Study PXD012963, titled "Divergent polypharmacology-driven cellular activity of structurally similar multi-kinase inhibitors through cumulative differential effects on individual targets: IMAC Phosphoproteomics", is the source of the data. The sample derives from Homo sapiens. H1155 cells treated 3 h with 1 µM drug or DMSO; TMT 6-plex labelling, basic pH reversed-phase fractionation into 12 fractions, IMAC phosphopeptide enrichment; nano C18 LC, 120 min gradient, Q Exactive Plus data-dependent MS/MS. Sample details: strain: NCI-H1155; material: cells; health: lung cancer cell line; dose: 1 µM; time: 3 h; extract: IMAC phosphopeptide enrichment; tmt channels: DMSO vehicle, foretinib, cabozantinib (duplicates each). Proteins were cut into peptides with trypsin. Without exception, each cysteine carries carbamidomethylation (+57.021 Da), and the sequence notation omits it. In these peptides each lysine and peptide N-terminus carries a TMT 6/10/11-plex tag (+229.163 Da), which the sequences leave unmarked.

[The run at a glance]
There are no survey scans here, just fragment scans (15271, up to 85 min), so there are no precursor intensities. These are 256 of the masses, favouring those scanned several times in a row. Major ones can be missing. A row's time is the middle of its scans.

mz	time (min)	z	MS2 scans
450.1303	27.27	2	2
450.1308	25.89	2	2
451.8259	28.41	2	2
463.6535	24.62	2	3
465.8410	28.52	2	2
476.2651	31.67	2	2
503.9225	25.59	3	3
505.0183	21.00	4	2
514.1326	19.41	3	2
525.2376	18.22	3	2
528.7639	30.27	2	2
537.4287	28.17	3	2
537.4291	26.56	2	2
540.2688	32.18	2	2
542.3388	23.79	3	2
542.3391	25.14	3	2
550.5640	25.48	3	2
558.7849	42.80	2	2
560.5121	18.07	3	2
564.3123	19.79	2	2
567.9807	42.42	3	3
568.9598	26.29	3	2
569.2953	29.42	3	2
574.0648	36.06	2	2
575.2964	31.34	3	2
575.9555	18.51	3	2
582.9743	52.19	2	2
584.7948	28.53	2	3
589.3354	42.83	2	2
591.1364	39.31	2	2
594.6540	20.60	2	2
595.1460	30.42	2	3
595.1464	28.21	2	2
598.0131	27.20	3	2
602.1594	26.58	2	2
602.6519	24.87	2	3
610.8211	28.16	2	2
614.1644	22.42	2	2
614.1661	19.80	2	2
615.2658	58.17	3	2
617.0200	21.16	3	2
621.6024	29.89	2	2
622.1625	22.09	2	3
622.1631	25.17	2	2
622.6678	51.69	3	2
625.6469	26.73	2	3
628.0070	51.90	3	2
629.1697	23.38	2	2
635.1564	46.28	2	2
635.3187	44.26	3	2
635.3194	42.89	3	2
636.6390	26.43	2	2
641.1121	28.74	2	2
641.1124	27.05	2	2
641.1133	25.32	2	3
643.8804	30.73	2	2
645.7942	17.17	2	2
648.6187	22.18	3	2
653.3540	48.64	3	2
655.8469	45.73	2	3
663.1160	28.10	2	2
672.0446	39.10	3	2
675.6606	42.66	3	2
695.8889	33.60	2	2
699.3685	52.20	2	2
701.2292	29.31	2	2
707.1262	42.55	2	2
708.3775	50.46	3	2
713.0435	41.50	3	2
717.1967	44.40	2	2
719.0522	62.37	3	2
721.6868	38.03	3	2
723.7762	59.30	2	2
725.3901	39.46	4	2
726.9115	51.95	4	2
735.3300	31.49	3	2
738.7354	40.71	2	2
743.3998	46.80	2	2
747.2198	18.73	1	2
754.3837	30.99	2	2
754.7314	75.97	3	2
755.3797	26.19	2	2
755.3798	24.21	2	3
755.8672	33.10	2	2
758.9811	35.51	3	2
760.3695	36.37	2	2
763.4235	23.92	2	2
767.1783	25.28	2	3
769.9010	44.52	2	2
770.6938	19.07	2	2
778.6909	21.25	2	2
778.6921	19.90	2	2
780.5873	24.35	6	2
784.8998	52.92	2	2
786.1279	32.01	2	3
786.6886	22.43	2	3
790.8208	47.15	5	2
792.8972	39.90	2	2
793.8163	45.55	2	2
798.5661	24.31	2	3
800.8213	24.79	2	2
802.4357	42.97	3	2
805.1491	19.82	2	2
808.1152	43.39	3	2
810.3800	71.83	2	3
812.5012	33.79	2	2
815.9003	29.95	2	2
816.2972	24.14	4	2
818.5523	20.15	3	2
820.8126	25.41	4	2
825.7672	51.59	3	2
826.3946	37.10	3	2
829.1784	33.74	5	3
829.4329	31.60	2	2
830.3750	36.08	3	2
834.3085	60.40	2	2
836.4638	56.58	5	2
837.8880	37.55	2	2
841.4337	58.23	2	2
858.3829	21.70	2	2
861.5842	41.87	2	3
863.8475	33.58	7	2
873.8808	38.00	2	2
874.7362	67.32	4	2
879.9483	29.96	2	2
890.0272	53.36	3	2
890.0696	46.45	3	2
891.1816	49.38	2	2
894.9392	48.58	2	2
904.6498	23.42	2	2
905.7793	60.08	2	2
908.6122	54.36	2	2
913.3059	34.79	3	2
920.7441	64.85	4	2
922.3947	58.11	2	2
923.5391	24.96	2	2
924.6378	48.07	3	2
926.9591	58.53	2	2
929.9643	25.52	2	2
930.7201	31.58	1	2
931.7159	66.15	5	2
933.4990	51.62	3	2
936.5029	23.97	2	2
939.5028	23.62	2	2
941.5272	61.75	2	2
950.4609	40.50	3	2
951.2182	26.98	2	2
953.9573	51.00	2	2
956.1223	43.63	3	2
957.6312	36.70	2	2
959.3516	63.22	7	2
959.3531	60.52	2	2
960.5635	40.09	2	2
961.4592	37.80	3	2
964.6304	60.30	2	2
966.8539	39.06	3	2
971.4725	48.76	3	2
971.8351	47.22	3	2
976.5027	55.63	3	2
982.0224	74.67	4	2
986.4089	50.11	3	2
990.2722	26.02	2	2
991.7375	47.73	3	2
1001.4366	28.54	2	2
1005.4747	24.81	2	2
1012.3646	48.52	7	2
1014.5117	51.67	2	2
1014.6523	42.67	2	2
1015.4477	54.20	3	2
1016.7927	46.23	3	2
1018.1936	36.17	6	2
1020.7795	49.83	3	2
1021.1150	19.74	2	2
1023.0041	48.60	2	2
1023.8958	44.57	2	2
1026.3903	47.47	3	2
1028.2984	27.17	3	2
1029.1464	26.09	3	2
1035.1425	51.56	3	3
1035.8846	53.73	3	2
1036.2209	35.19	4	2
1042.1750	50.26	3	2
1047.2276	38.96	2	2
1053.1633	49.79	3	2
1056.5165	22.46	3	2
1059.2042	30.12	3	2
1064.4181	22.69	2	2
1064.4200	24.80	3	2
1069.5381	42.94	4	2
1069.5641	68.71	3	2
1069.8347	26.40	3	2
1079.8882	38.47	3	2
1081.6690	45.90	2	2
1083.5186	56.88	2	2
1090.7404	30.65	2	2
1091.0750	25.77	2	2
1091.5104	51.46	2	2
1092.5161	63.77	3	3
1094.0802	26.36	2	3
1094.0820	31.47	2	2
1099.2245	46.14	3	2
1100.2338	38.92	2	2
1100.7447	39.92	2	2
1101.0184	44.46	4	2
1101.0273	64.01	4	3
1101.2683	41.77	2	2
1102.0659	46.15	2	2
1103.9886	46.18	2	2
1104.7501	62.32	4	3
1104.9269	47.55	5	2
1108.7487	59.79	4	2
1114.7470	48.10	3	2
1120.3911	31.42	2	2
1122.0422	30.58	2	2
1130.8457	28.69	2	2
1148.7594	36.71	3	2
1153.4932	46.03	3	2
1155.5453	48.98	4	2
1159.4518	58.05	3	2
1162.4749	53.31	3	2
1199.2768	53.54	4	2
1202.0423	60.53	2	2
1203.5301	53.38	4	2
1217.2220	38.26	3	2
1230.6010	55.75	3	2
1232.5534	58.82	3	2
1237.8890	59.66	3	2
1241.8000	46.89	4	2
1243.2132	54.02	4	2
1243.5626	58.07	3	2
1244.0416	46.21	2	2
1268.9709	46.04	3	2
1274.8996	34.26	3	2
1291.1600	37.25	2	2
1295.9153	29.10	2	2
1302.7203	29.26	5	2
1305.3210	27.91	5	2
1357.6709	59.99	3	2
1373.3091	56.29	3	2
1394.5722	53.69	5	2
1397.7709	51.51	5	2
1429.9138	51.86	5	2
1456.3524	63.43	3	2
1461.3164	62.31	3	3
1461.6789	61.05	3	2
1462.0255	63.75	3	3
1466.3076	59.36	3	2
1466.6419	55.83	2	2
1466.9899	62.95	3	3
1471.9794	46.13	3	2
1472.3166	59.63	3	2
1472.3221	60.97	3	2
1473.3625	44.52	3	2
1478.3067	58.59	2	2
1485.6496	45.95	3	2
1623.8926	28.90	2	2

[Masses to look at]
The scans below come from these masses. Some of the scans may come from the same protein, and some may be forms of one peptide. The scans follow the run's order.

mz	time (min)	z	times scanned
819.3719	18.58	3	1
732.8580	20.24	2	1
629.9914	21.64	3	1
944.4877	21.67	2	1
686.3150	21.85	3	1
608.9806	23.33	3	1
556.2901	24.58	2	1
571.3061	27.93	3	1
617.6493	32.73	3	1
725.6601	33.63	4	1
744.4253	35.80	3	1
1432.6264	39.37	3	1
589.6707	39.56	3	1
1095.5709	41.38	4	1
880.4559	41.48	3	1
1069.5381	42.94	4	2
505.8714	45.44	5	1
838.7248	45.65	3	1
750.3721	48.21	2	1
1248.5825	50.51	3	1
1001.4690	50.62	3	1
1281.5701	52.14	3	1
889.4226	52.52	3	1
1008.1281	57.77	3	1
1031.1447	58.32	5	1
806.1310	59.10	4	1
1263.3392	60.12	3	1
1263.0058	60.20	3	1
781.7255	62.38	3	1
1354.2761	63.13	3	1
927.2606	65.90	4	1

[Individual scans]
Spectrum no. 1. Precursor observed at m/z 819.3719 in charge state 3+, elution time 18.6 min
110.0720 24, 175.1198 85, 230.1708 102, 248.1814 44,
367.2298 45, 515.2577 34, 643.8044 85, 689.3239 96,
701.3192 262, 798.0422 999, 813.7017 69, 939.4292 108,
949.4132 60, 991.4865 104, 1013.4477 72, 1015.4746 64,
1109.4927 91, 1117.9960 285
Matched peaks: 110.0720 immonium H, 175.1198 y1, 230.1708 intact tag, 367.2298 b1, 515.2577 y4-CH4SO, 643.8044 b8 2+, 701.3192 b9 2+, 798.0422 precursor-CH4SO 3+, 813.7017 precursor-NH3 3+, 939.4292 b13 2+, 991.4865 y8-CH4SO, 1015.4746 b6
Candidates, best first:
1. HQHMHDRDDLYAEQM(+15.99)ER - 90%
Source protein: FACT complex subunit SPT16 (SUPT16H, Q9Y5B9)

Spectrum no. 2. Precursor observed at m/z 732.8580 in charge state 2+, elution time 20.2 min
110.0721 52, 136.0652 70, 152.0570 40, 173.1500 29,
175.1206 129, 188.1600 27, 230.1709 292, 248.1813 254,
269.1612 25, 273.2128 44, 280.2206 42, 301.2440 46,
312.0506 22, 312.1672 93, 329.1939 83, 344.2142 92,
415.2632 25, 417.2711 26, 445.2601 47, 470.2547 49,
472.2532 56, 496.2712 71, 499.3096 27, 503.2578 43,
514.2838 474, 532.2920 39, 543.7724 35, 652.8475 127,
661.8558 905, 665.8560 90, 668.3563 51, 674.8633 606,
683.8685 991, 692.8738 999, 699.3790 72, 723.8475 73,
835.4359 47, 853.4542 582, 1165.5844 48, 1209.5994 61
Matched peaks: 175.1206 y1, 230.1709 intact tag, 312.1672 y3-NH3, 329.1939 y3, 344.2142 b1, 417.2711 a2, 445.2601 b2, 503.2578 y5, 514.2838 b3-H3PO4, 668.3563 b5-H3PO4, 683.8685 precursor-H3PO4 2+, 699.3790 y7, 723.8475 precursor-H2O 2+, 835.4359 y9-H2O, 853.4542 y9
Candidates, best first:
1. NTS(+79.97)PGPVSSPGR - 99%
Source protein: Proline-rich protein 36 (PRR36, Q9H6K5)

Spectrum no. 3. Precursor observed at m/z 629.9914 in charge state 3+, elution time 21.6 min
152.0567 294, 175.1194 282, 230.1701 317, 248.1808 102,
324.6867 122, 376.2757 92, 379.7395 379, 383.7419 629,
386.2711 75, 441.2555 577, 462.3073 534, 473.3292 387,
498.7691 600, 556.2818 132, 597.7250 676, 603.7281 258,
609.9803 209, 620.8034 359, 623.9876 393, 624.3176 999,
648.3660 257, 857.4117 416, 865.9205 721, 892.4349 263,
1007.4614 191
Matched peaks: 175.1194 y1, 230.1701 intact tag, 324.6867 b3 2+, 383.7419 y4 2+, 386.2711 b1, 441.2555 y5 2+, 498.7691 y6 2+, 556.2818 y7 2+, 620.8034 y8 2+, 623.9876 precursor-H2O 3+, 624.3176 precursor-NH3 3+, 648.3660 b3, 892.4349 b5, 1007.4614 b6
Candidates, best first:
1. RFDEDDDKSFR - 99%
Source protein: Liprin-alpha-1 (PPFIA1, Q13136)

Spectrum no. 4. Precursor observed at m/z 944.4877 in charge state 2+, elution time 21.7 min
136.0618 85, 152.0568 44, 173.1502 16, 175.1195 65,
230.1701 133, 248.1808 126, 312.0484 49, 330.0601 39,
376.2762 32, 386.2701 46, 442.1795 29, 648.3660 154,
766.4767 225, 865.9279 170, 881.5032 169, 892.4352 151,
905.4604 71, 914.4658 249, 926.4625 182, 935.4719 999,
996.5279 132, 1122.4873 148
The same neutral mass as scan 3, at another charge and at about the same time. Recurring here: scan 3's b1, b3, b5 and y1.
Matched peaks: 175.1195 y1, 230.1701 intact tag, 386.2701 b1, 648.3660 b3, 766.4767 y4, 881.5032 y5, 892.4352 b5, 935.4719 precursor-H2O 2+, 996.5279 y6, 1122.4873 b7
Candidates, best first:
1. RFDEDDDKSFR - 99%
Source protein: Liprin-alpha-1 (PPFIA1, Q13136)

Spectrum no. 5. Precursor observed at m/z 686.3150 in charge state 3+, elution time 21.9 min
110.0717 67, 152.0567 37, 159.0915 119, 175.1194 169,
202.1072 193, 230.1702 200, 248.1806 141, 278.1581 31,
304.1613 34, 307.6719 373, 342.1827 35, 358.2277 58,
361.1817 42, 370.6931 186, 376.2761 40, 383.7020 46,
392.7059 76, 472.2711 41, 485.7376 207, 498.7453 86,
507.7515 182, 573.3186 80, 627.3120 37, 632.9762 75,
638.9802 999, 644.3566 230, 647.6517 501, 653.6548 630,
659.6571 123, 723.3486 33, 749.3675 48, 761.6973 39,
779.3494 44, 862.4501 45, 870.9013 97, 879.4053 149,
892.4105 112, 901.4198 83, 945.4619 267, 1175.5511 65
Matched peaks: 159.0915 immonium W, 175.1194 y1, 230.1702 intact tag, 304.1613 y2, 307.6719 y5 2+, 342.1827 y6-H3PO4 2+, 358.2277 b1, 361.1817 y3, 392.7059 y7-H3PO4 2+, 472.2711 b2, 507.7515 y9-H3PO4 2+, 573.3186 b3, 644.3566 b4, 653.6548 precursor-H3PO4 3+, 945.4619 b6, 1175.5511 b8
Candidates, best first:
1. QNTAWDTETS(+79.97)PRGER - 99%
Source protein: Trinucleotide repeat-containing gene 6A protein (TNRC6A, Q8NDV7)

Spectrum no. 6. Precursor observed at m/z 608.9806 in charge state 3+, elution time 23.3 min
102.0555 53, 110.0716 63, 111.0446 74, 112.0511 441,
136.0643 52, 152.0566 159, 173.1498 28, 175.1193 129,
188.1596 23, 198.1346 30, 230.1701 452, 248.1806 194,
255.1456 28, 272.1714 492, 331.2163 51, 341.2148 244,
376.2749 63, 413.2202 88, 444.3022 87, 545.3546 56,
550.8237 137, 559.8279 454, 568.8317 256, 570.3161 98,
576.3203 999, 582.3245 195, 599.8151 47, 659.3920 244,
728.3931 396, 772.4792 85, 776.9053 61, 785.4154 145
Matched peaks: 102.0555 immonium E, 175.1193 y1, 230.1701 intact tag, 255.1456 y2-NH3, 272.1714 y2, 331.2163 b1, 413.2202 y8-H3PO4 2+, 444.3022 b2, 545.3546 b3, 659.3920 b4, 772.4792 b5
Candidates, best first:
1. TITNLEGSPSRS(+79.97)PR selected as M+1 - 80%
2. TITNLEGS(+79.97)PSRSPR selected as M+1 - 10%
The site of the modification is ambiguous.
Source protein: ERC protein 2 (ERC2, O15083)

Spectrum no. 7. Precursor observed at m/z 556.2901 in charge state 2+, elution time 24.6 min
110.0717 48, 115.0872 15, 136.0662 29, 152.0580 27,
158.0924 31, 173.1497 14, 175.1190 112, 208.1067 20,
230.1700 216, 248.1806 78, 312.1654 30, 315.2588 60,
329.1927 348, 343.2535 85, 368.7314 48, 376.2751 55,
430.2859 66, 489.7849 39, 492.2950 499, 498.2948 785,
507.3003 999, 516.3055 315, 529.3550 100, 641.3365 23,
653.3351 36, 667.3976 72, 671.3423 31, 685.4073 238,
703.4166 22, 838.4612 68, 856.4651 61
Matched peaks: 158.0924 y1-NH3, 175.1190 y1, 230.1700 intact tag, 312.1654 y3-NH3, 315.2588 a1, 329.1927 y3, 343.2535 b1, 430.2859 b2, 507.3003 precursor-H3PO4 2+, 529.3550 b3, 671.3423 y7-H3PO4, 685.4073 b5-H3PO4
Candidates, best first:
1. ISVSS(+79.97)PGR - 90%
2. ISVS(+79.97)SPGR - 10%
The site of the modification is ambiguous.
Source protein: Protein phosphatase 1 regulatory subunit 37 (PPP1R37, O75864)

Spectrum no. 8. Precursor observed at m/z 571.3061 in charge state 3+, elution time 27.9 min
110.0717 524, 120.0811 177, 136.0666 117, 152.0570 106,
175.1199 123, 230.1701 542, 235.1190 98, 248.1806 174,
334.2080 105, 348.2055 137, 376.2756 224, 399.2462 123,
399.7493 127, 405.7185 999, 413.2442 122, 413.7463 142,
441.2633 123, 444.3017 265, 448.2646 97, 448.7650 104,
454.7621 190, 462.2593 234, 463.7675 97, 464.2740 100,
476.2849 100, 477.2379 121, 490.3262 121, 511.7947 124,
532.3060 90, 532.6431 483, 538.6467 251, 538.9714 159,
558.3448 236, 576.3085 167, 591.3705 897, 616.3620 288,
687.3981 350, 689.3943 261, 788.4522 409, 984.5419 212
Matched peaks: 110.0717 immonium H, 120.0811 immonium F, 230.1701 intact tag, 376.2756 y1, 413.2442 b5 2+, 413.7463 b5 2+ 13C, 444.3017 b2, 454.7621 b6-H2O 2+, 463.7675 b6 2+, 591.3705 b3, 616.3620 y4-H3PO4, 687.3981 y5-H3PO4, 788.4522 y6-H3PO4
Candidates, best first:
1. TIFPHTAGS(+79.97)NK selected as M+1 - 95%
Source protein: BAR/IMD domain-containing adapter protein 2-like 1 (BAIAP2L1, Q9UHR4)

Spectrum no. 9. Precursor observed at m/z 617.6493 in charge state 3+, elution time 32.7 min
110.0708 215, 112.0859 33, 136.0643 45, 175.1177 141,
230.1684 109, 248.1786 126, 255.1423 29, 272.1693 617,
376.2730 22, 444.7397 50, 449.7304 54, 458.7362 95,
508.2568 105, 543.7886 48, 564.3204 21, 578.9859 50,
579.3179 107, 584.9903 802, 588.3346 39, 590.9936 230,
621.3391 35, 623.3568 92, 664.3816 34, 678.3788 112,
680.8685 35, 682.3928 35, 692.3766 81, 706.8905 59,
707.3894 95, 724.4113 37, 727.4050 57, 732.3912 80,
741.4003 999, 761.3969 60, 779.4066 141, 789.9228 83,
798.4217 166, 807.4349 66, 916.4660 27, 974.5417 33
Matched peaks: 110.0708 immonium H, 112.0859 immonium R-NH3, 175.1177 y1, 230.1684 intact tag, 255.1423 y2-NH3, 272.1693 y2, 449.7304 b6-H2O 2+, 458.7362 b6 2+, 508.2568 b2, 543.7886 b8 2+, 584.9903 precursor-H3PO4 3+, 621.3391 b3, 623.3568 y12-H3PO4 2+, 664.3816 a4, 678.3788 b10 2+, 680.8685 y13-H3PO4 2+, 692.3766 b4, 706.8905 b11 2+, 707.3894 b11 2+ 13C, 724.4113 y7-H3PO4, 741.4003 b12-H3PO4 2+, 761.3969 b5-H2O, 779.4066 b5, 789.9228 b13-H3PO4 2+, 916.4660 b6
Candidates, best first:
1. YDLASHLGIRGS(+79.97)PR - 90%
Source protein: Microtubule cross-linking factor 3 (MTCL3, Q5TF21)

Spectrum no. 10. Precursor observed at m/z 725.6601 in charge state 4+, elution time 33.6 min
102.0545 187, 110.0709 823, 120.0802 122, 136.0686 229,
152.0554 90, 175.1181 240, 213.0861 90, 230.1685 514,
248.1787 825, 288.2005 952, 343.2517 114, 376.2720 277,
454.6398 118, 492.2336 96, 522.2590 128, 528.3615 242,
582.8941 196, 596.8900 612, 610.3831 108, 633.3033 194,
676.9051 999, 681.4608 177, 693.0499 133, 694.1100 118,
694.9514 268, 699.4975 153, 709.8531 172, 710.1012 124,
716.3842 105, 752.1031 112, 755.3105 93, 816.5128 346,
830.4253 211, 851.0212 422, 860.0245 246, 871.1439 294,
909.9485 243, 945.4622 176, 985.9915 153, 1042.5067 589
Matched peaks: 102.0545 immonium E, 110.0709 immonium H, 175.1181 y1, 213.0861 int. PD, 230.1685 intact tag, 288.2005 y2, 343.2517 b1, 528.3615 b5 2+, 596.8900 b6 2+, 694.9514 b8 2+, 716.3842 y6, 830.4253 y7, 851.0212 b11-NH3 2+, 945.4622 y8, 1042.5067 y9
Candidates, best first:
1. IIIKEHPVIESHPDNALEDLR selected as M+3 - 99%
Source protein: NEDD8-activating enzyme E1 regulatory subunit (NAE1, Q13564)

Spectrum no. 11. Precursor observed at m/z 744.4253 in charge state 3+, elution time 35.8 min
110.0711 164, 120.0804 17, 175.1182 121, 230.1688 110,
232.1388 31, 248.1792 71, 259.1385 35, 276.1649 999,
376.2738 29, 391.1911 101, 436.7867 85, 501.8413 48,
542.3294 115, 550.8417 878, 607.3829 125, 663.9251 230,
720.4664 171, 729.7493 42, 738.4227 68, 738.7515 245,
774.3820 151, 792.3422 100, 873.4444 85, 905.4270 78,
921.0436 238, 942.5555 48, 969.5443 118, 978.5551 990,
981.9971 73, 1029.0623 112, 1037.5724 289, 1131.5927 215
Matched peaks: 175.1182 y1, 230.1688 intact tag, 259.1385 y2-NH3, 276.1649 y2, 391.1911 y3, 436.7867 b3 2+, 542.3294 b5-NH3 2+, 550.8417 b5 2+, 607.3829 b6 2+, 663.9251 b7 2+, 720.4664 b8 2+, 738.4227 precursor-H2O 3+, 738.7515 precursor-NH3 3+, 792.3422 y7, 905.4270 y8, 921.0436 b12 2+, 969.5443 b13-H2O 2+, 978.5551 b13 2+, 1131.5927 y10
Candidates, best first:
1. RKEIDLLLGQTDDTR - 99%
Source protein: U5 small nuclear ribonucleoprotein 200 kDa helicase (SNRNP200, O75643)

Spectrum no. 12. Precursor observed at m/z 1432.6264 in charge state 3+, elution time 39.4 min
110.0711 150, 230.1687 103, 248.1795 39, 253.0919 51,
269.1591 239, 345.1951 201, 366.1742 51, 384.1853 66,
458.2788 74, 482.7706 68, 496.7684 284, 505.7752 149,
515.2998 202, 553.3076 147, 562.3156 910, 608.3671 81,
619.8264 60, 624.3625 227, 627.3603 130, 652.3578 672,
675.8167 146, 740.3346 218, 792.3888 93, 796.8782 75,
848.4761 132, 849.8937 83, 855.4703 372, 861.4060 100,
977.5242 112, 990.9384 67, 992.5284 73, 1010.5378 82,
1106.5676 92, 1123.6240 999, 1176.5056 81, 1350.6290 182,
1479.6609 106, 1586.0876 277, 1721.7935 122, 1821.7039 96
Matched peaks: 110.0711 immonium H, 230.1687 intact tag, 253.0919 int. DH, 269.1591 y2, 345.1951 b1, 366.1742 y3-H2O, 384.1853 y3, 458.2788 b2, 515.2998 b3, 553.3076 y8-H2O 2+, 562.3156 y8 2+, 619.8264 y9 2+, 624.3625 a4, 627.3603 int. DPGK, 652.3578 b4, 675.8167 b10 2+, 740.3346 b11 2+, 792.3888 y12 2+, 796.8782 b12 2+, 848.4761 b6, 849.8937 y13 2+, 855.4703 int. PGKDLD, 861.4060 b13 2+, 977.5242 b7, 990.9384 b16 2+, 1106.5676 b8, 1123.6240 y8, 1350.6290 b10, 1479.6609 b11, 1721.7935 b13
Candidates, best first:
1. DLGHPVEEEDELESGDQEDEDDESEDPGKDLDHI selected as M+1 - 85%
2. DLGHPVEEEDELESGDQ(+0.98)EDEDDESEDPGKDLDHI - 15%
The extra dalton could be deamidation or an isotope peak.
Source protein: General vesicular transport factor p115 (USO1, O60763)

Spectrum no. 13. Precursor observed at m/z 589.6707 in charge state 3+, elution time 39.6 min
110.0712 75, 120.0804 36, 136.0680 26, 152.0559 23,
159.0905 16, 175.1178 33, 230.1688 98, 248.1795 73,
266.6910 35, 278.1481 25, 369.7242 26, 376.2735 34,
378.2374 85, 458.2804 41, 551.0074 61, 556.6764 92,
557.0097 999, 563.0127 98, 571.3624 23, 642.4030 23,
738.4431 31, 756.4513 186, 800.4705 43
Matched peaks: 175.1178 y1, 230.1688 intact tag, 266.6910 y2 2+, 378.2374 y5-H3PO4 2+, 458.2804 b2, 556.6764 precursor-H3PO4 3+, 557.0097 precursor-H3PO4 3+ 13C, 571.3624 b3, 642.4030 b4, 800.4705 b6
Candidates, best first:
1. LDLAGTLPGS(+79.97)KR selected as M+1 - 90%
Source protein: Proliferation marker protein Ki-67 (MKI67, P46013)

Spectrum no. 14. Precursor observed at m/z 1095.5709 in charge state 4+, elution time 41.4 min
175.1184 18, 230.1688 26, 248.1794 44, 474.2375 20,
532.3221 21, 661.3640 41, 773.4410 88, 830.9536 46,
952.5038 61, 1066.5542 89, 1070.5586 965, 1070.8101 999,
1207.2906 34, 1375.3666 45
Matched peaks: 175.1184 y1, 230.1688 intact tag, 474.2375 b2, 532.3221 y4, 661.3640 y5, 773.4410 y11 2+, 830.9536 y12 2+
Candidates, best first:
1. EDKPKPVRDEYEYVS(+79.97)DDGELKIDEFPIR selected as M+1 - 20%
2. EDKPKPVRDEY(+79.97)EYVSDDGELKIDEFPIR selected as M+1 - 20%
3. EDKPKPVRDEYEY(+79.97)VSDDGELKIDEFPIR selected as M+1 - 20%
The site of the modification is ambiguous.
Source protein: Lysine-specific demethylase PHF2 (PHF2, O75151), if the peptide is right

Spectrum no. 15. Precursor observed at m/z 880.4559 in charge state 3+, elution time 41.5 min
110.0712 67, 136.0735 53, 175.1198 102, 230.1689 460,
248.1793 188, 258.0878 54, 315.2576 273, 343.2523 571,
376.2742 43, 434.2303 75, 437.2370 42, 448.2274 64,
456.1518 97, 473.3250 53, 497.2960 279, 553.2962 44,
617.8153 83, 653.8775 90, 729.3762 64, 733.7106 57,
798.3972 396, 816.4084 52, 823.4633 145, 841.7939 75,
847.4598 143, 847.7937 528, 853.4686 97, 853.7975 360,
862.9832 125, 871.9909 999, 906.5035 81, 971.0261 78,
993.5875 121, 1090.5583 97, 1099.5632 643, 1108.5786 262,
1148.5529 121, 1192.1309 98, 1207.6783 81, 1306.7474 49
Matched peaks: 175.1198 y1, 230.1689 intact tag, 258.0878 int. PC, 315.2576 a1, 343.2523 b1, 437.2370 int. PPLE, 497.2960 y7 2+, 653.8775 y10 2+, 729.3762 b4, 798.3972 b5-H3PO4, 823.4633 y13 2+, 847.4598 precursor-H3PO4 3+, 847.7937 precursor-H3PO4 3+ 13C, 862.9832 y14-H2O 2+, 871.9909 y14 2+, 906.5035 y15-H3PO4 2+, 971.0261 y16-H3PO4 2+, 993.5875 y7, 1099.5632 y18-H3PO4 2+, 1148.5529 y18 2+, 1207.6783 y9, 1306.7474 y10
Candidates, best first:
1. IPCES(+79.97)PPLEVVDTTASTKR selected as M+1 - 99%
Source protein: Proliferation marker protein Ki-67 (MKI67, P46013)

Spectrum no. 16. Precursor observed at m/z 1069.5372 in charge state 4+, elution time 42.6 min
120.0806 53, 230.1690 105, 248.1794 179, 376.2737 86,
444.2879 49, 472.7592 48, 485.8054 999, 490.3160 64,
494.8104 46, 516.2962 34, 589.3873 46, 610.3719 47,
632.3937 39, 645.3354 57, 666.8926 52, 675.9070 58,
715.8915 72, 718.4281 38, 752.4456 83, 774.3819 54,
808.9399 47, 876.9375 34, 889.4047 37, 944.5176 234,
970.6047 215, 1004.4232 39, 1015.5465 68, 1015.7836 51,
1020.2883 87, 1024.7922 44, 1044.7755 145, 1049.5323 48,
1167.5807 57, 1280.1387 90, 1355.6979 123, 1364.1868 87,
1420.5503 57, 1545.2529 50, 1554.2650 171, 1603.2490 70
Matched peaks: 120.0806 immonium F, 230.1690 intact tag, 376.2737 y1, 444.2879 b4 2+, 485.8054 b5-H3PO4 2+, 610.3719 y3, 632.3937 b8-H3PO4 2+, 675.9070 b9-H3PO4 2+, 715.8915 b9-H2O 2+, 752.4456 y5, 808.9399 b11 2+, 970.6047 b5-H3PO4, 1167.5807 y19-H3PO4 2+, 1280.1387 y21-H3PO4 2+, 1355.6979 y10, 1364.1868 y23-H3PO4 2+
Candidates, best first:
1. AKTQT(+79.97)PPVSPAPQPTEERLPSS(+79.97)PVYEDAASFK selected as M+2 - 45%
2. AKTQTPPVS(+79.97)PAPQPTEERLPSS(+79.97)PVYEDAASFK selected as M+2 - 20%
3. AKTQT(+79.97)PPVSPAPQPTEERLPS(+79.97)SPVYEDAASFK selected as M+2 - 5%
The site of the modification is ambiguous.
Source protein: Src substrate cortactin (CTTN, Q14247), if the peptide is right

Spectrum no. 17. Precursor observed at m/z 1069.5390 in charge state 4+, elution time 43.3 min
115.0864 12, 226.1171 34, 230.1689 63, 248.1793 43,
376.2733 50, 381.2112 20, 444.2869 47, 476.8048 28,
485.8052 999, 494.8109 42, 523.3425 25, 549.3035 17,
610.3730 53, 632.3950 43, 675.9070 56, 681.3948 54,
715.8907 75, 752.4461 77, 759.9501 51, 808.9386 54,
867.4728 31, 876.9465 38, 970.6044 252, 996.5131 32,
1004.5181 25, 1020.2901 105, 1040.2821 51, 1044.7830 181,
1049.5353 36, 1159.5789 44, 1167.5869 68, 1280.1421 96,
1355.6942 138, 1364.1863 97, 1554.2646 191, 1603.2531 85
Matched peaks: 226.1171 int. PQ, 230.1689 intact tag, 376.2733 y1, 381.2112 int. PPVS, 444.2869 b4 2+, 485.8052 b5-H3PO4 2+, 523.3425 y2, 549.3035 int. PPVSPA, 610.3730 y3, 632.3950 b8-H3PO4 2+, 675.9070 b9-H3PO4 2+, 715.8907 b9-H2O 2+, 752.4461 y5, 759.9501 b11-H3PO4 2+, 808.9386 b11 2+, 867.4728 y6, 970.6044 b5-H3PO4, 996.5131 y7, 1159.5789 y8, 1167.5869 y19-H3PO4 2+, 1280.1421 y21-H3PO4 2+, 1355.6942 y10, 1364.1863 y23-H3PO4 2+
Candidates, best first:
1. AKTQT(+79.97)PPVSPAPQPTEERLPSS(+79.97)PVYEDAASFK selected as M+2 - 45%
2. AKTQTPPVS(+79.97)PAPQPTEERLPSS(+79.97)PVYEDAASFK selected as M+2 - 25%
3. AKTQT(+79.97)PPVSPAPQPTEERLPS(+79.97)SPVYEDAASFK selected as M+2 - 5%
The site of the modification is ambiguous.
Source protein: Src substrate cortactin (CTTN, Q14247), if the peptide is right

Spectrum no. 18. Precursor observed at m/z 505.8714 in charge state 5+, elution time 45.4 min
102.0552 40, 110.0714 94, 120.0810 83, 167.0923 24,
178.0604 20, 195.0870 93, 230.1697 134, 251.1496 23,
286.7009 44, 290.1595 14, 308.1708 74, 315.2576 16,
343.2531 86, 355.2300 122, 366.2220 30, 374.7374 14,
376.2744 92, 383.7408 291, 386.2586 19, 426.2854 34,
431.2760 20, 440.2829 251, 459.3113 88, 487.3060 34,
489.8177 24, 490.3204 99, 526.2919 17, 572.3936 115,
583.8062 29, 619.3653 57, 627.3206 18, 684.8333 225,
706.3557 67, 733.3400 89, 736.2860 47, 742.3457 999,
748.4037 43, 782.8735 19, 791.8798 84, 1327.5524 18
Matched peaks: 102.0552 immonium E, 110.0714 immonium H, 120.0810 immonium F, 167.0923 int. GH-CO, 195.0870 int. GH, 230.1697 intact tag, 251.1496 int. HI, 308.1708 int. LGH, 315.2576 a1, 343.2531 b1, 376.2744 y1, 459.3113 y2-CH4SO, 490.3204 b2, 526.2919 b6 2+, 572.3936 y3-CH4SO, 583.8062 b7 2+, 619.3653 b3, 627.3206 b8 2+, 684.8333 b9 2+, 733.3400 b10-H2O 2+, 742.3457 b10 2+, 748.4037 b4, 782.8735 b11-H2O 2+, 791.8798 b11 2+
Candidates, best first:
1. LFEEFRDSDDVLGHIM(+15.99)K - 99%
Source protein: Protein timeless homolog (TIMELESS, Q9UNS1)

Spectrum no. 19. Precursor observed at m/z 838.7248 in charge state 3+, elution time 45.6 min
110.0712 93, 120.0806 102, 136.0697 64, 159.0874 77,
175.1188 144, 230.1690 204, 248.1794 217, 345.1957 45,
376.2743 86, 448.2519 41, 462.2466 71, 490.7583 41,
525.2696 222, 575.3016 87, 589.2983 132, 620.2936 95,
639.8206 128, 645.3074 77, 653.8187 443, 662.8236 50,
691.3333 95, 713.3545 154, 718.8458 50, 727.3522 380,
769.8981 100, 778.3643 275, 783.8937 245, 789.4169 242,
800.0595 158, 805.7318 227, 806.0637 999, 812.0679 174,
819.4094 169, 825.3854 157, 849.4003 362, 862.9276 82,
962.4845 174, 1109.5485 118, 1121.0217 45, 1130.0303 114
Matched peaks: 120.0806 immonium F, 175.1188 y1, 230.1690 intact tag, 345.1957 b1, 462.2466 b5 2+, 490.7583 b6 2+, 525.2696 b7-H3PO4 2+, 589.2983 b8-H3PO4 2+, 620.2936 y6, 653.8187 b9-H3PO4 2+, 691.3333 y7, 727.3522 b10-H3PO4 2+, 778.3643 y8, 783.8937 b11-H3PO4 2+, 805.7318 precursor-H3PO4 3+, 806.0637 precursor-H3PO4 3+ 13C, 819.4094 b12-H3PO4 2+, 849.4003 y9, 862.9276 b13-H3PO4 2+, 962.4845 y10, 1109.5485 y11
Candidates, best first:
1. DRFFQGS(+79.97)QEFLASASASAER selected as M+1 - 99%
Source protein: Zinc finger CCCH-type antiviral protein 1 (ZC3HAV1, Q7Z2W4)

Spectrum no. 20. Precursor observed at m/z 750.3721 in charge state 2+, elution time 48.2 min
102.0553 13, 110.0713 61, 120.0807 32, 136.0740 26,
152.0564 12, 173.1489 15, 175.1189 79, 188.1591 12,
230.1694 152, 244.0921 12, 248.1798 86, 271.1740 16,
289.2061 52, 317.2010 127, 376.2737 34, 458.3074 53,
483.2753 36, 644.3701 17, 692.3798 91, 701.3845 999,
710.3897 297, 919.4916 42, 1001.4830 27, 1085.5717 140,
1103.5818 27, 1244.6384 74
Matched peaks: 102.0553 immonium E, 120.0807 immonium F, 175.1189 y1, 230.1694 intact tag, 244.0921 int. GEG, 271.1740 y2-NH3, 289.2061 a1, 317.2010 b1, 458.3074 y4, 483.2753 b3-H3PO4, 644.3701 y6, 701.3845 precursor-H3PO4 2+, 919.4916 y9, 1001.4830 b9-H3PO4, 1085.5717 y11-H3PO4
Candidates, best first:
1. SPS(+79.97)FGAGEGLLR - 75%
2. S(+79.97)PSFGAGEGLLR - 10%
The site of the modification is ambiguous.
Source protein: Rho guanine nucleotide exchange factor 17 (ARHGEF17, Q96PE2)

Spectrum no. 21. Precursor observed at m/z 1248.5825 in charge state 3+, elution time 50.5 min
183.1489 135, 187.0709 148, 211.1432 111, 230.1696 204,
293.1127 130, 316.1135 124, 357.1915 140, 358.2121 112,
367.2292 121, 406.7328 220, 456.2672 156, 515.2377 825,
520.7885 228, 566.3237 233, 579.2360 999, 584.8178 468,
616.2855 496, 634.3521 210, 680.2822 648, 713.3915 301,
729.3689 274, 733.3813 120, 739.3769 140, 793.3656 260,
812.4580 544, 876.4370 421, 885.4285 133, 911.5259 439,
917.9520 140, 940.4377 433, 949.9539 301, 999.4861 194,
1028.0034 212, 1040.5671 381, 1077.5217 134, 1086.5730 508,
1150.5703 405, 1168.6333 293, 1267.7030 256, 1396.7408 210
Matched peaks: 183.1489 int. PI-CO, 211.1432 int. PI, 230.1696 intact tag, 316.1135 int. DEA, 358.2121 int. PIF, 367.2292 b1, 406.7328 b5 2+, 456.2672 b6 2+, 515.2377 y4-CH4SO, 520.7885 b7 2+, 566.3237 b3, 579.2360 y4, 584.8178 b8 2+, 616.2855 y5-CH4SO, 634.3521 b9 2+, 680.2822 y5, 713.3915 b4, 729.3689 y6-CH4SO, 733.3813 b11-H2O 2+, 793.3656 y6, 812.4580 b5, 876.4370 y7-CH4SO, 911.5259 b6, 940.4377 y7, 1040.5671 b7, 1086.5730 y9-CH4SO, 1150.5703 y9, 1168.6333 b8, 1267.7030 b9, 1396.7408 b10
Candidates, best first:
1. HAQFVVEQVESYDEAGDSDEQPIFLTPCM(+15.99)R selected as M+1 - 85%
Source protein: DNA (cytosine-5)-methyltransferase 1 (DNMT1, P26358)

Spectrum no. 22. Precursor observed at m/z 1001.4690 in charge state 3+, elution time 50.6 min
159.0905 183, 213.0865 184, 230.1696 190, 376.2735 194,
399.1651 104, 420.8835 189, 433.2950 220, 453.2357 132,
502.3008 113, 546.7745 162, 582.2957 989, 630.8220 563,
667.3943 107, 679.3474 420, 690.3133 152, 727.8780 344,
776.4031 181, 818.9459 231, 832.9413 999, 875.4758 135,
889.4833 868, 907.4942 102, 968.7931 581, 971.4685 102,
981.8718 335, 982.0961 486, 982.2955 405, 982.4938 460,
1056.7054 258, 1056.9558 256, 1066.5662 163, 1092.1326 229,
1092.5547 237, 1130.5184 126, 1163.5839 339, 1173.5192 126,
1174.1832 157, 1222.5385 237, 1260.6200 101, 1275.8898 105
Matched peaks: 159.0905 immonium W, 230.1696 intact tag, 679.3474 y12 2+, 1260.6200 y11
Candidates, best first:
1. MGAQQDDGSDAPPGSPDWAGDVTRGQR selected as M+2 - 60%
2. CFPCPSGGCPQMGHYADRYPGK selected as M+2 - 10%
Another sequence also explains some of the peaks.
Source protein: Rho guanine nucleotide exchange factor 17 (ARHGEF17, Q96PE2), if the peptide is right

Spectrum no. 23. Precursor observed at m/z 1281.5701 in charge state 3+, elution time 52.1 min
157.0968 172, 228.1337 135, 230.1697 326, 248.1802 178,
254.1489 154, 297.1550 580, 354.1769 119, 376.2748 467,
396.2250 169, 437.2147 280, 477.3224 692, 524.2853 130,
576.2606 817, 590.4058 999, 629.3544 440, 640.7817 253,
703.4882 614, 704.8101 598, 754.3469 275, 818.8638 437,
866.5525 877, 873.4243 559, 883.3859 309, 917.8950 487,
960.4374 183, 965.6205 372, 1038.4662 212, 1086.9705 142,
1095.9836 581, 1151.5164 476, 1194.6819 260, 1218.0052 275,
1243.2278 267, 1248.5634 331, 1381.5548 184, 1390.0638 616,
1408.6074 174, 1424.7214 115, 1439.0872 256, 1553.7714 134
Matched peaks: 228.1337 int. QV, 230.1697 intact tag, 376.2748 y1, 437.2147 b5 2+, 477.3224 y2, 576.2606 b7 2+, 590.4058 y3, 629.3544 b3, 640.7817 b8 2+, 703.4882 y4, 704.8101 b9 2+, 754.3469 b10 2+, 818.8638 b11 2+, 866.5525 y5, 873.4243 b5, 883.3859 b12 2+, 917.8950 b13-H3PO4 2+, 965.6205 y6, 1038.4662 b15-H3PO4 2+, 1095.9836 b16-H3PO4 2+, 1151.5164 b7, 1194.6819 y8, 1218.0052 b18-H3PO4 2+, 1390.0638 b21-H3PO4 2+, 1408.6074 b9, 1553.7714 y11
Candidates, best first:
1. RQDEDYDEQVEES(+79.97)LQDEDDNDVYILTK selected as M+1 - 99%
Source protein: Importin-5 (IPO5, O00410)

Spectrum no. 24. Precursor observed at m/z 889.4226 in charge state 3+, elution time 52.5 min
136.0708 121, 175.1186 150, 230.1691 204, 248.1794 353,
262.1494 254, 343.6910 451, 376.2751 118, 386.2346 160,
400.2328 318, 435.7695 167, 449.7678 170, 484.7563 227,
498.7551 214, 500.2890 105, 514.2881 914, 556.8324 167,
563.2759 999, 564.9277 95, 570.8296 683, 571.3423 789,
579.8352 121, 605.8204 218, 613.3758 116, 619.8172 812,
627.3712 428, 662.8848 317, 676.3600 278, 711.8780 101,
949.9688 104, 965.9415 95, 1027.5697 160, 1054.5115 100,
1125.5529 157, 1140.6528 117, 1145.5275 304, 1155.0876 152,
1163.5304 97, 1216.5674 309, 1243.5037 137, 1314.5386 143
Matched peaks: 175.1186 y1, 230.1691 intact tag, 262.1494 y2, 343.6910 b5-H3PO4 2+, 400.2328 b6-H3PO4 2+, 449.7678 b7-H3PO4 2+, 498.7551 b7 2+, 514.2881 b8-H3PO4 2+, 563.2759 b8 2+, 570.8296 b9-H3PO4 2+, 619.8172 b9 2+, 627.3712 b10-H3PO4 2+, 662.8848 b11-H3PO4 2+, 676.3600 b10 2+, 711.8780 b11 2+, 1027.5697 b8-H3PO4, 1125.5529 b8, 1140.6528 b9-H3PO4, 1145.5275 y12-H3PO4, 1216.5674 y13-H3PO4, 1243.5037 y12, 1314.5386 y13
Candidates, best first:
1. SRSGS(+79.97)IVELIAGGGSSCS(+79.97)PVLSR selected as M+1 - 35%
2. S(+79.97)RSGSIVELIAGGGSSCS(+79.97)PVLSR selected as M+1 - 30%
3. SRS(+79.97)GSIVELIAGGGSSCS(+79.97)PVLSR selected as M+1 - 5%
4. SRSGS(+79.97)IVELIAGGGSS(+79.97)CSPVLSR selected as M+1 - 5%
The site of the modification is ambiguous.
Source protein: Huntingtin (HTT, P42858), if the peptide is right

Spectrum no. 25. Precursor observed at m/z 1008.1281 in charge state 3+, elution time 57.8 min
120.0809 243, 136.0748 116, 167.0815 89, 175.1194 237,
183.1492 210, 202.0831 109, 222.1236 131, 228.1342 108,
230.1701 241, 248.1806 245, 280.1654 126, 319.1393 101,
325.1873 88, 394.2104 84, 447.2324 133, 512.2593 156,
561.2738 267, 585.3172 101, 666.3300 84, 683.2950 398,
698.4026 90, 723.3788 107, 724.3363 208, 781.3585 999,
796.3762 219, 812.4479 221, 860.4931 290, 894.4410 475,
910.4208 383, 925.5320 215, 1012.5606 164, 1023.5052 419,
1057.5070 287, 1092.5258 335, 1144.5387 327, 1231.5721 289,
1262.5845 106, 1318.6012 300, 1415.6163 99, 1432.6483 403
Matched peaks: 136.0748 immonium Y, 175.1194 y1, 202.0831 int. NS, 228.1342 int. LN, 230.1701 intact tag, 325.1873 int. PIN, 447.2324 y4, 561.2738 y5, 585.3172 b4-H3PO4, 683.2950 b4, 698.4026 b5-H3PO4, 724.3363 y6, 781.3585 y7, 796.3762 b5, 812.4479 b6-H3PO4, 894.4410 y8, 910.4208 b6, 925.5320 b7-H3PO4, 1012.5606 b8-H3PO4, 1023.5052 b7, 1057.5070 y9, 1092.5258 b8-H2O, 1144.5387 y10, 1231.5721 y11, 1318.6012 y12, 1415.6163 y13-NH3, 1432.6483 y13
Candidates, best first:
1. S(+79.97)TGQLNLSTS(+79.97)PINSSSYLGYNSNAR selected as M+2 - 60%
2. ST(+79.97)GQLNLSTS(+79.97)PINSSSYLGYNSNAR selected as M+2 - 30%
The site of the modification is ambiguous.
Source protein: Protein furry homolog-like (FRYL, O94915)

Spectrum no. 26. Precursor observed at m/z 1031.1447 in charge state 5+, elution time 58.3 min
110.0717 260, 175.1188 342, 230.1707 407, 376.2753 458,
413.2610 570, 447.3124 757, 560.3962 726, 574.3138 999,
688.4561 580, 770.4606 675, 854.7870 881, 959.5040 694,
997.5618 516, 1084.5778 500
Matched peaks: 110.0717 immonium H, 230.1707 intact tag, 376.2753 y1, 413.2610 y5 2+, 447.3124 y2, 560.3962 y3, 688.4561 y4, 854.7870 b18 3+, 959.5040 b14 2+, 1084.5778 b9
Candidates, best first:
1. TSLGPNGLDKMMVDKDGDVTVTNDGATILSMMDVDHQIAK selected as M+2 - 50%
2. TSLGPNGLDKMMVDKDGDVTVTN(+0.98)DGATILSMMDVDHQIAK selected as M+1 - 5%
The extra dalton could be deamidation or an isotope peak.
Source protein: T-complex protein 1 subunit epsilon (CCT5, P48643), if the peptide is right

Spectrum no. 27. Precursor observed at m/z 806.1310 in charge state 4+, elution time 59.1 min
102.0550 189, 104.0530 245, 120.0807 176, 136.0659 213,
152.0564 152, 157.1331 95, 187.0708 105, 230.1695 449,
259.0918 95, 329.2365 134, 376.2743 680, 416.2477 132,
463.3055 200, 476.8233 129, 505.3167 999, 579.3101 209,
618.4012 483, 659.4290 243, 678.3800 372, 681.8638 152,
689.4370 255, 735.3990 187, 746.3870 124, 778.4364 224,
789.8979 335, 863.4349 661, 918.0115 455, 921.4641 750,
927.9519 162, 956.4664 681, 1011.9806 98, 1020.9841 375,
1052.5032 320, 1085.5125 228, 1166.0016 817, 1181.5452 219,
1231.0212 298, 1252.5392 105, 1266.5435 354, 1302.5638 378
Matched peaks: 102.0550 immonium E, 104.0530 immonium M, 120.0807 immonium F, 187.0708 int. GE, 230.1695 intact tag, 259.0918 int. EE, 376.2743 y1, 416.2477 b1, 505.3167 y2, 579.3101 b2, 618.4012 y3, 678.3800 b3, 681.8638 y10 2+, 689.4370 y4, 735.3990 b4, 746.3870 y11 2+, 789.8979 y12 2+, 863.4349 y13 2+, 921.4641 b6, 927.9519 y14 2+, 956.4664 y15 2+, 1011.9806 y16-H2O 2+, 1020.9841 y16 2+, 1052.5032 b7, 1085.5125 y17 2+, 1166.0016 b18 2+, 1181.5452 b8, 1302.5638 b21 2+
Candidates, best first:
1. WYVGEGMEEGEFSEAREDMAALEK - 99%
Source protein: Tubulin alpha-1B chain (TUBA1B, P68363) (or a close relative)

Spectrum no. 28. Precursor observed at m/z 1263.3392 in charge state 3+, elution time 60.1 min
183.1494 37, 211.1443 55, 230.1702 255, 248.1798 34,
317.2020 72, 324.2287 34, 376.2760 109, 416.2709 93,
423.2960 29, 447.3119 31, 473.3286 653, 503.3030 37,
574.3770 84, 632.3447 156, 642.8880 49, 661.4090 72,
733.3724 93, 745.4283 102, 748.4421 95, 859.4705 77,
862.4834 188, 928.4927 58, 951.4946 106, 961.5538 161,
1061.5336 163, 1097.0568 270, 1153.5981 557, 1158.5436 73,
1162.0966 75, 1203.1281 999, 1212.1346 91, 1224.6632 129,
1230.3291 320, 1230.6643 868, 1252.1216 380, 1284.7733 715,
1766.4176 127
Matched peaks: 183.1494 int. PI-CO, 211.1443 int. PI, 230.1702 intact tag, 317.2020 b1, 324.2287 int. PII, 376.2760 y1, 416.2709 b2, 423.2960 int. LVPI, 473.3286 y2, 503.3030 b3, 574.3770 y3, 632.3447 b4, 642.8880 y10 2+, 661.4090 y4, 745.4283 b5, 748.4421 y5, 859.4705 b6, 862.4834 y6, 928.4927 b7-H3PO4, 951.4946 b14-H3PO4 2+, 961.5538 y7, 1061.5336 b16-H3PO4 2+, 1097.0568 b17-H3PO4 2+, 1153.5981 b18-H3PO4 2+, 1158.5436 b9-H3PO4, 1203.1281 b19-H3PO4 2+, 1252.1216 b19 2+, 1284.7733 y10
Candidates, best first:
1. SVSEINS(+79.97)DDELSGKGYALVPIIVNSSTPK selected as M+1 - 70%
2. SVSEINSDDELS(+79.97)GKGYALVPIIVNSSTPK selected as M+1 - 25%
The site of the modification is ambiguous.
Source protein: TATA element modulatory factor (TMF1, P82094)

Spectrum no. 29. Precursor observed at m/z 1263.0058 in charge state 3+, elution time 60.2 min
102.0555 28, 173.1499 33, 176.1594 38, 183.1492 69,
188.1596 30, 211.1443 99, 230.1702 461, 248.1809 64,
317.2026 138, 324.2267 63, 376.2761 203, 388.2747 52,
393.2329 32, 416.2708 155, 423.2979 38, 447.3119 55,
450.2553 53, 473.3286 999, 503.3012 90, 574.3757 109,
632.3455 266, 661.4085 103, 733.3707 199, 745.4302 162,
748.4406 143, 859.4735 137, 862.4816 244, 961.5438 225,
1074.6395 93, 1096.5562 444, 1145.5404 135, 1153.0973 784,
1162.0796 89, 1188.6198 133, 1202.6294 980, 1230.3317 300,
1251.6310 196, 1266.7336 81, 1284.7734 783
Matched peaks: 102.0555 immonium E, 183.1492 int. PI-CO, 211.1443 int. PI, 230.1702 intact tag, 317.2026 b1, 324.2267 int. PII, 376.2761 y1, 388.2747 a2, 416.2708 b2, 423.2979 int. LVPI, 473.3286 y2, 503.3012 b3, 574.3757 y3, 632.3455 b4, 661.4085 y4, 745.4302 b5, 748.4406 y5, 859.4735 b6, 862.4816 y6, 961.5438 y7, 1074.6395 y8, 1284.7734 y10
Candidates, best first:
1. SVSEINS(+79.97)DDELSGKGYALVPIIVNSSTPK - 60%
2. SVSEINSDDELS(+79.97)GKGYALVPIIVNSSTPK - 30%
3. SVSEINSDDELSGKGY(+79.97)ALVPIIVNSSTPK - 5%
The site of the modification is ambiguous.
Source protein: TATA element modulatory factor (TMF1, P82094)

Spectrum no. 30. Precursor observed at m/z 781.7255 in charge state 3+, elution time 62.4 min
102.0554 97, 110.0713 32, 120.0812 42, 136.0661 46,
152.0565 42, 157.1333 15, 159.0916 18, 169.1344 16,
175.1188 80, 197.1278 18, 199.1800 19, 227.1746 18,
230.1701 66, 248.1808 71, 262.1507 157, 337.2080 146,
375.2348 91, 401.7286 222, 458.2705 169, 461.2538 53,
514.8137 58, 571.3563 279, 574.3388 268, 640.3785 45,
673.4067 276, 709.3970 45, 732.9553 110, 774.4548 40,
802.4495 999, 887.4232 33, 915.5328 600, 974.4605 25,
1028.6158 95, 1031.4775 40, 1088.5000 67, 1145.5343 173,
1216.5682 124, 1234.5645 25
Matched peaks: 102.0554 immonium E, 169.1344 int. PV-CO, 175.1188 y1, 197.1278 int. PV, 199.1800 int. LI-CO, 227.1746 int. LI, 230.1701 intact tag, 262.1507 y2, 375.2348 y3, 461.2538 b3, 571.3563 y5, 574.3388 b4, 640.3785 y6-H3PO4, 673.4067 b5, 774.4548 a6, 802.4495 b6, 915.5328 b7, 1028.6158 b8, 1145.5343 y12-H3PO4, 1216.5682 y13-H3PO4
Candidates, best first:
1. SGSIVELIAGGGSSCS(+79.97)PVLSR selected as M+1 - 95%
Source protein: Huntingtin (HTT, P42858)

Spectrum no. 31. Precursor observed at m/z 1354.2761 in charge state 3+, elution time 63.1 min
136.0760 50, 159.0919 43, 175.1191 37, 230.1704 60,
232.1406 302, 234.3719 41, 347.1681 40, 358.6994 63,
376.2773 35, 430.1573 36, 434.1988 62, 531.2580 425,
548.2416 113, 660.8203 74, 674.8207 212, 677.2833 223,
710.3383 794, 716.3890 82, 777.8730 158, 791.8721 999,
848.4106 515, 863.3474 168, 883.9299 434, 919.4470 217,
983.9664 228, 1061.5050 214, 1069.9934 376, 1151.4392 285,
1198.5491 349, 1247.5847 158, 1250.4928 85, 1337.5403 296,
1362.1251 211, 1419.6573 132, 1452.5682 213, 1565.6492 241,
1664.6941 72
Matched peaks: 136.0760 immonium Y, 159.0919 immonium W, 175.1191 y1, 230.1704 intact tag, 232.1406 y2, 347.1681 y3, 358.6994 b4 2+, 430.1573 int. EGDQ, 434.1988 y4, 531.2580 b7 2+, 548.2416 y5, 674.8207 b9 2+, 677.2833 y6, 710.3383 b10 2+, 716.3890 b4, 791.8721 b11 2+, 848.4106 b12 2+, 863.3474 y8, 883.9299 b13 2+, 919.4470 b14 2+, 983.9664 b15 2+, 1061.5050 b7, 1069.9934 b17 2+, 1151.4392 y10, 1198.5491 b19 2+, 1250.4928 y11, 1337.5403 y12, 1362.1251 b22 2+, 1419.6573 b10, 1452.5682 y13, 1565.6492 y14
Candidates, best first:
1. NTRDETDTWAYIAAEGDQEVLDSVCQADENSDGR selected as M+1 - 99%
Source protein: M-phase phosphoprotein 8 (MPHOSPH8, Q99549)

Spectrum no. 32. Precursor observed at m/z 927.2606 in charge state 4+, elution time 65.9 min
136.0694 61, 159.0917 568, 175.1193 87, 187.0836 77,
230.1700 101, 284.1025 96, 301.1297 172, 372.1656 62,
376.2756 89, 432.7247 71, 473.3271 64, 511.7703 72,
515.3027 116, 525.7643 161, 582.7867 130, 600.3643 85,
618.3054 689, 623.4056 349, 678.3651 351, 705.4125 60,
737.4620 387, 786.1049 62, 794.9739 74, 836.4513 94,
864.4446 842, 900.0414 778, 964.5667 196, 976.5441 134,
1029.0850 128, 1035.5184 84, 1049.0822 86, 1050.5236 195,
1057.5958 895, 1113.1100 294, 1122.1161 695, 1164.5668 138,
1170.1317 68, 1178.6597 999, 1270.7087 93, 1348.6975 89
Matched peaks: 159.0917 immonium W, 175.1193 y1, 230.1700 intact tag, 301.1297 int. WN, 372.1656 int. WNA, 515.3027 b3, 600.3643 y11 3+, 623.4056 y6 2+, 678.3651 b4, 737.4620 y8 2+, 786.1049 y16 3+, 794.9739 y9 2+, 836.4513 a5, 864.4446 b5, 900.0414 y11 2+, 964.5667 y12 2+, 1029.0850 y13 2+, 1049.0822 y14-NH3 2+, 1050.5236 b6, 1057.5958 y14 2+, 1113.1100 y15-H2O 2+, 1122.1161 y15 2+, 1164.5668 b7, 1178.6597 y16 2+, 1270.7087 y18 2+, 1348.6975 b9
Candidates, best first:
1. VGEYWWNAILEGEEPIDIDKINKER selected as M+2 - 99%
Source protein: NudC domain-containing protein 3 (NUDCD3, Q8IVD9)

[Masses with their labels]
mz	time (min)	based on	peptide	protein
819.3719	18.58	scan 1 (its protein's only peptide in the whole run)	HQHMHDRDDLYAEQM(+15.99)ER	SUPT16H (rests on one peptide)
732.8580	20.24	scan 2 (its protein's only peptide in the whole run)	NTS(+79.97)PGPVSSPGR	PRR36 (rests on one peptide)
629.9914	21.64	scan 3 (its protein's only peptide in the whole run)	RFDEDDDKSFR	PPFIA1 (rests on one peptide)
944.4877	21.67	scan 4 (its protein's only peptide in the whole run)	RFDEDDDKSFR	PPFIA1 (rests on one peptide)
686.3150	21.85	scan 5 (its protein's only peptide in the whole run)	QNTAWDTETS(+79.97)PRGER	TNRC6A (rests on one peptide)
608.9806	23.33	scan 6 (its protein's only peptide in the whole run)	TITNLEGSPSRS(+79.97)PR selected as M+1 (site uncertain)	ERC2 (rests on one peptide)
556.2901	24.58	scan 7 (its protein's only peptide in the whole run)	ISVSS(+79.97)PGR (site uncertain)	PPP1R37 (rests on one peptide)
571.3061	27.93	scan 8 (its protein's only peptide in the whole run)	TIFPHTAGS(+79.97)NK selected as M+1	BAIAP2L1 (rests on one peptide)
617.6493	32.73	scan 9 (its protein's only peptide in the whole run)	YDLASHLGIRGS(+79.97)PR	MTCL3 (rests on one peptide)
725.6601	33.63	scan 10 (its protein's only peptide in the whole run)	IIIKEHPVIESHPDNALEDLR selected as M+3	NAE1 (rests on one peptide)
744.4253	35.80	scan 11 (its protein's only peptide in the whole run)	RKEIDLLLGQTDDTR	SNRNP200 (rests on one peptide)
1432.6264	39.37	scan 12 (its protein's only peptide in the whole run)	DLGHPVEEEDELESGDQEDEDDESEDPGKDLDHI selected as M+1	USO1 (rests on one peptide)
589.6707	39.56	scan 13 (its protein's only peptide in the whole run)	LDLAGTLPGS(+79.97)KR selected as M+1	MKI67 (rests on one peptide)
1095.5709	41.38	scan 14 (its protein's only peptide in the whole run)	EDKPKPVRDEYEYVS(+79.97)DDGELKIDEFPIR selected as M+1 (only a guess)	PHF2, if the peptide is right (rests on one peptide)
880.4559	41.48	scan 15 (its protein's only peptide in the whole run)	IPCES(+79.97)PPLEVVDTTASTKR selected as M+1	MKI67 (rests on one peptide)
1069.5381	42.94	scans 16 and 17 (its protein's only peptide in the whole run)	AKTQT(+79.97)PPVSPAPQPTEERLPSS(+79.97)PVYEDAASFK selected as M+2 (only a guess)	CTTN, if the peptide is right (rests on one peptide)
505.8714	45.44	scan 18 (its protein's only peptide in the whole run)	LFEEFRDSDDVLGHIM(+15.99)K	TIMELESS (rests on one peptide)
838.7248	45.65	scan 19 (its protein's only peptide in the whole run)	DRFFQGS(+79.97)QEFLASASASAER selected as M+1	ZC3HAV1 (rests on one peptide)
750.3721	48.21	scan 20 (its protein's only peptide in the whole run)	SPS(+79.97)FGAGEGLLR (site uncertain)	ARHGEF17 (rests on one peptide)
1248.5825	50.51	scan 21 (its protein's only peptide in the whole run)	HAQFVVEQVESYDEAGDSDEQPIFLTPCM(+15.99)R selected as M+1	DNMT1 (rests on one peptide)
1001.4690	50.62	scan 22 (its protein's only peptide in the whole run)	MGAQQDDGSDAPPGSPDWAGDVTRGQR selected as M+2 (uncertain)	ARHGEF17, if the peptide is right (rests on one peptide)
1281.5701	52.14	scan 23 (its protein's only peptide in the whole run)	RQDEDYDEQVEES(+79.97)LQDEDDNDVYILTK selected as M+1	IPO5 (rests on one peptide)
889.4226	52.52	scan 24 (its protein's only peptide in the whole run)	SRSGS(+79.97)IVELIAGGGSSCS(+79.97)PVLSR selected as M+1 (only a guess)	HTT, if the peptide is right (rests on one peptide)
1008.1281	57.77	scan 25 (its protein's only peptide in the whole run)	S(+79.97)TGQLNLSTS(+79.97)PINSSSYLGYNSNAR selected as M+2 (site uncertain)	FRYL (rests on one peptide)
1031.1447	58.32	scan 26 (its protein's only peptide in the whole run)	TSLGPNGLDKMMVDKDGDVTVTNDGATILSMMDVDHQIAK selected as M+2 (uncertain)	CCT5, if the peptide is right (rests on one peptide)
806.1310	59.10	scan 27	WYVGEGMEEGEFSEAREDMAALEK	TUBA1B (or a close relative)
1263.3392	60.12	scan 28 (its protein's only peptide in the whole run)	SVSEINS(+79.97)DDELSGKGYALVPIIVNSSTPK selected as M+1 (site uncertain)	TMF1 (rests on one peptide)
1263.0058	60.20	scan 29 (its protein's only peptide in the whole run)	SVSEINS(+79.97)DDELSGKGYALVPIIVNSSTPK (site uncertain)	TMF1 (rests on one peptide)
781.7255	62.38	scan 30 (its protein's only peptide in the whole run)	SGSIVELIAGGGSSCS(+79.97)PVLSR selected as M+1	HTT (rests on one peptide)
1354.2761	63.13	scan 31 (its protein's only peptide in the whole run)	NTRDETDTWAYIAAEGDQEVLDSVCQADENSDGR selected as M+1	MPHOSPH8 (rests on one peptide)
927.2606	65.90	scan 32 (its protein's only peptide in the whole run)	VGEYWWNAILEGEEPIDIDKINKER selected as M+2	NUDCD3 (rests on one peptide)

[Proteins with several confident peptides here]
- Scans 13 and 15: 2 peptides of Proliferation marker protein Ki-67 (MKI67, P46013). These scans cover residues 1198-1209 and 2704-2722 of its 3256 residues.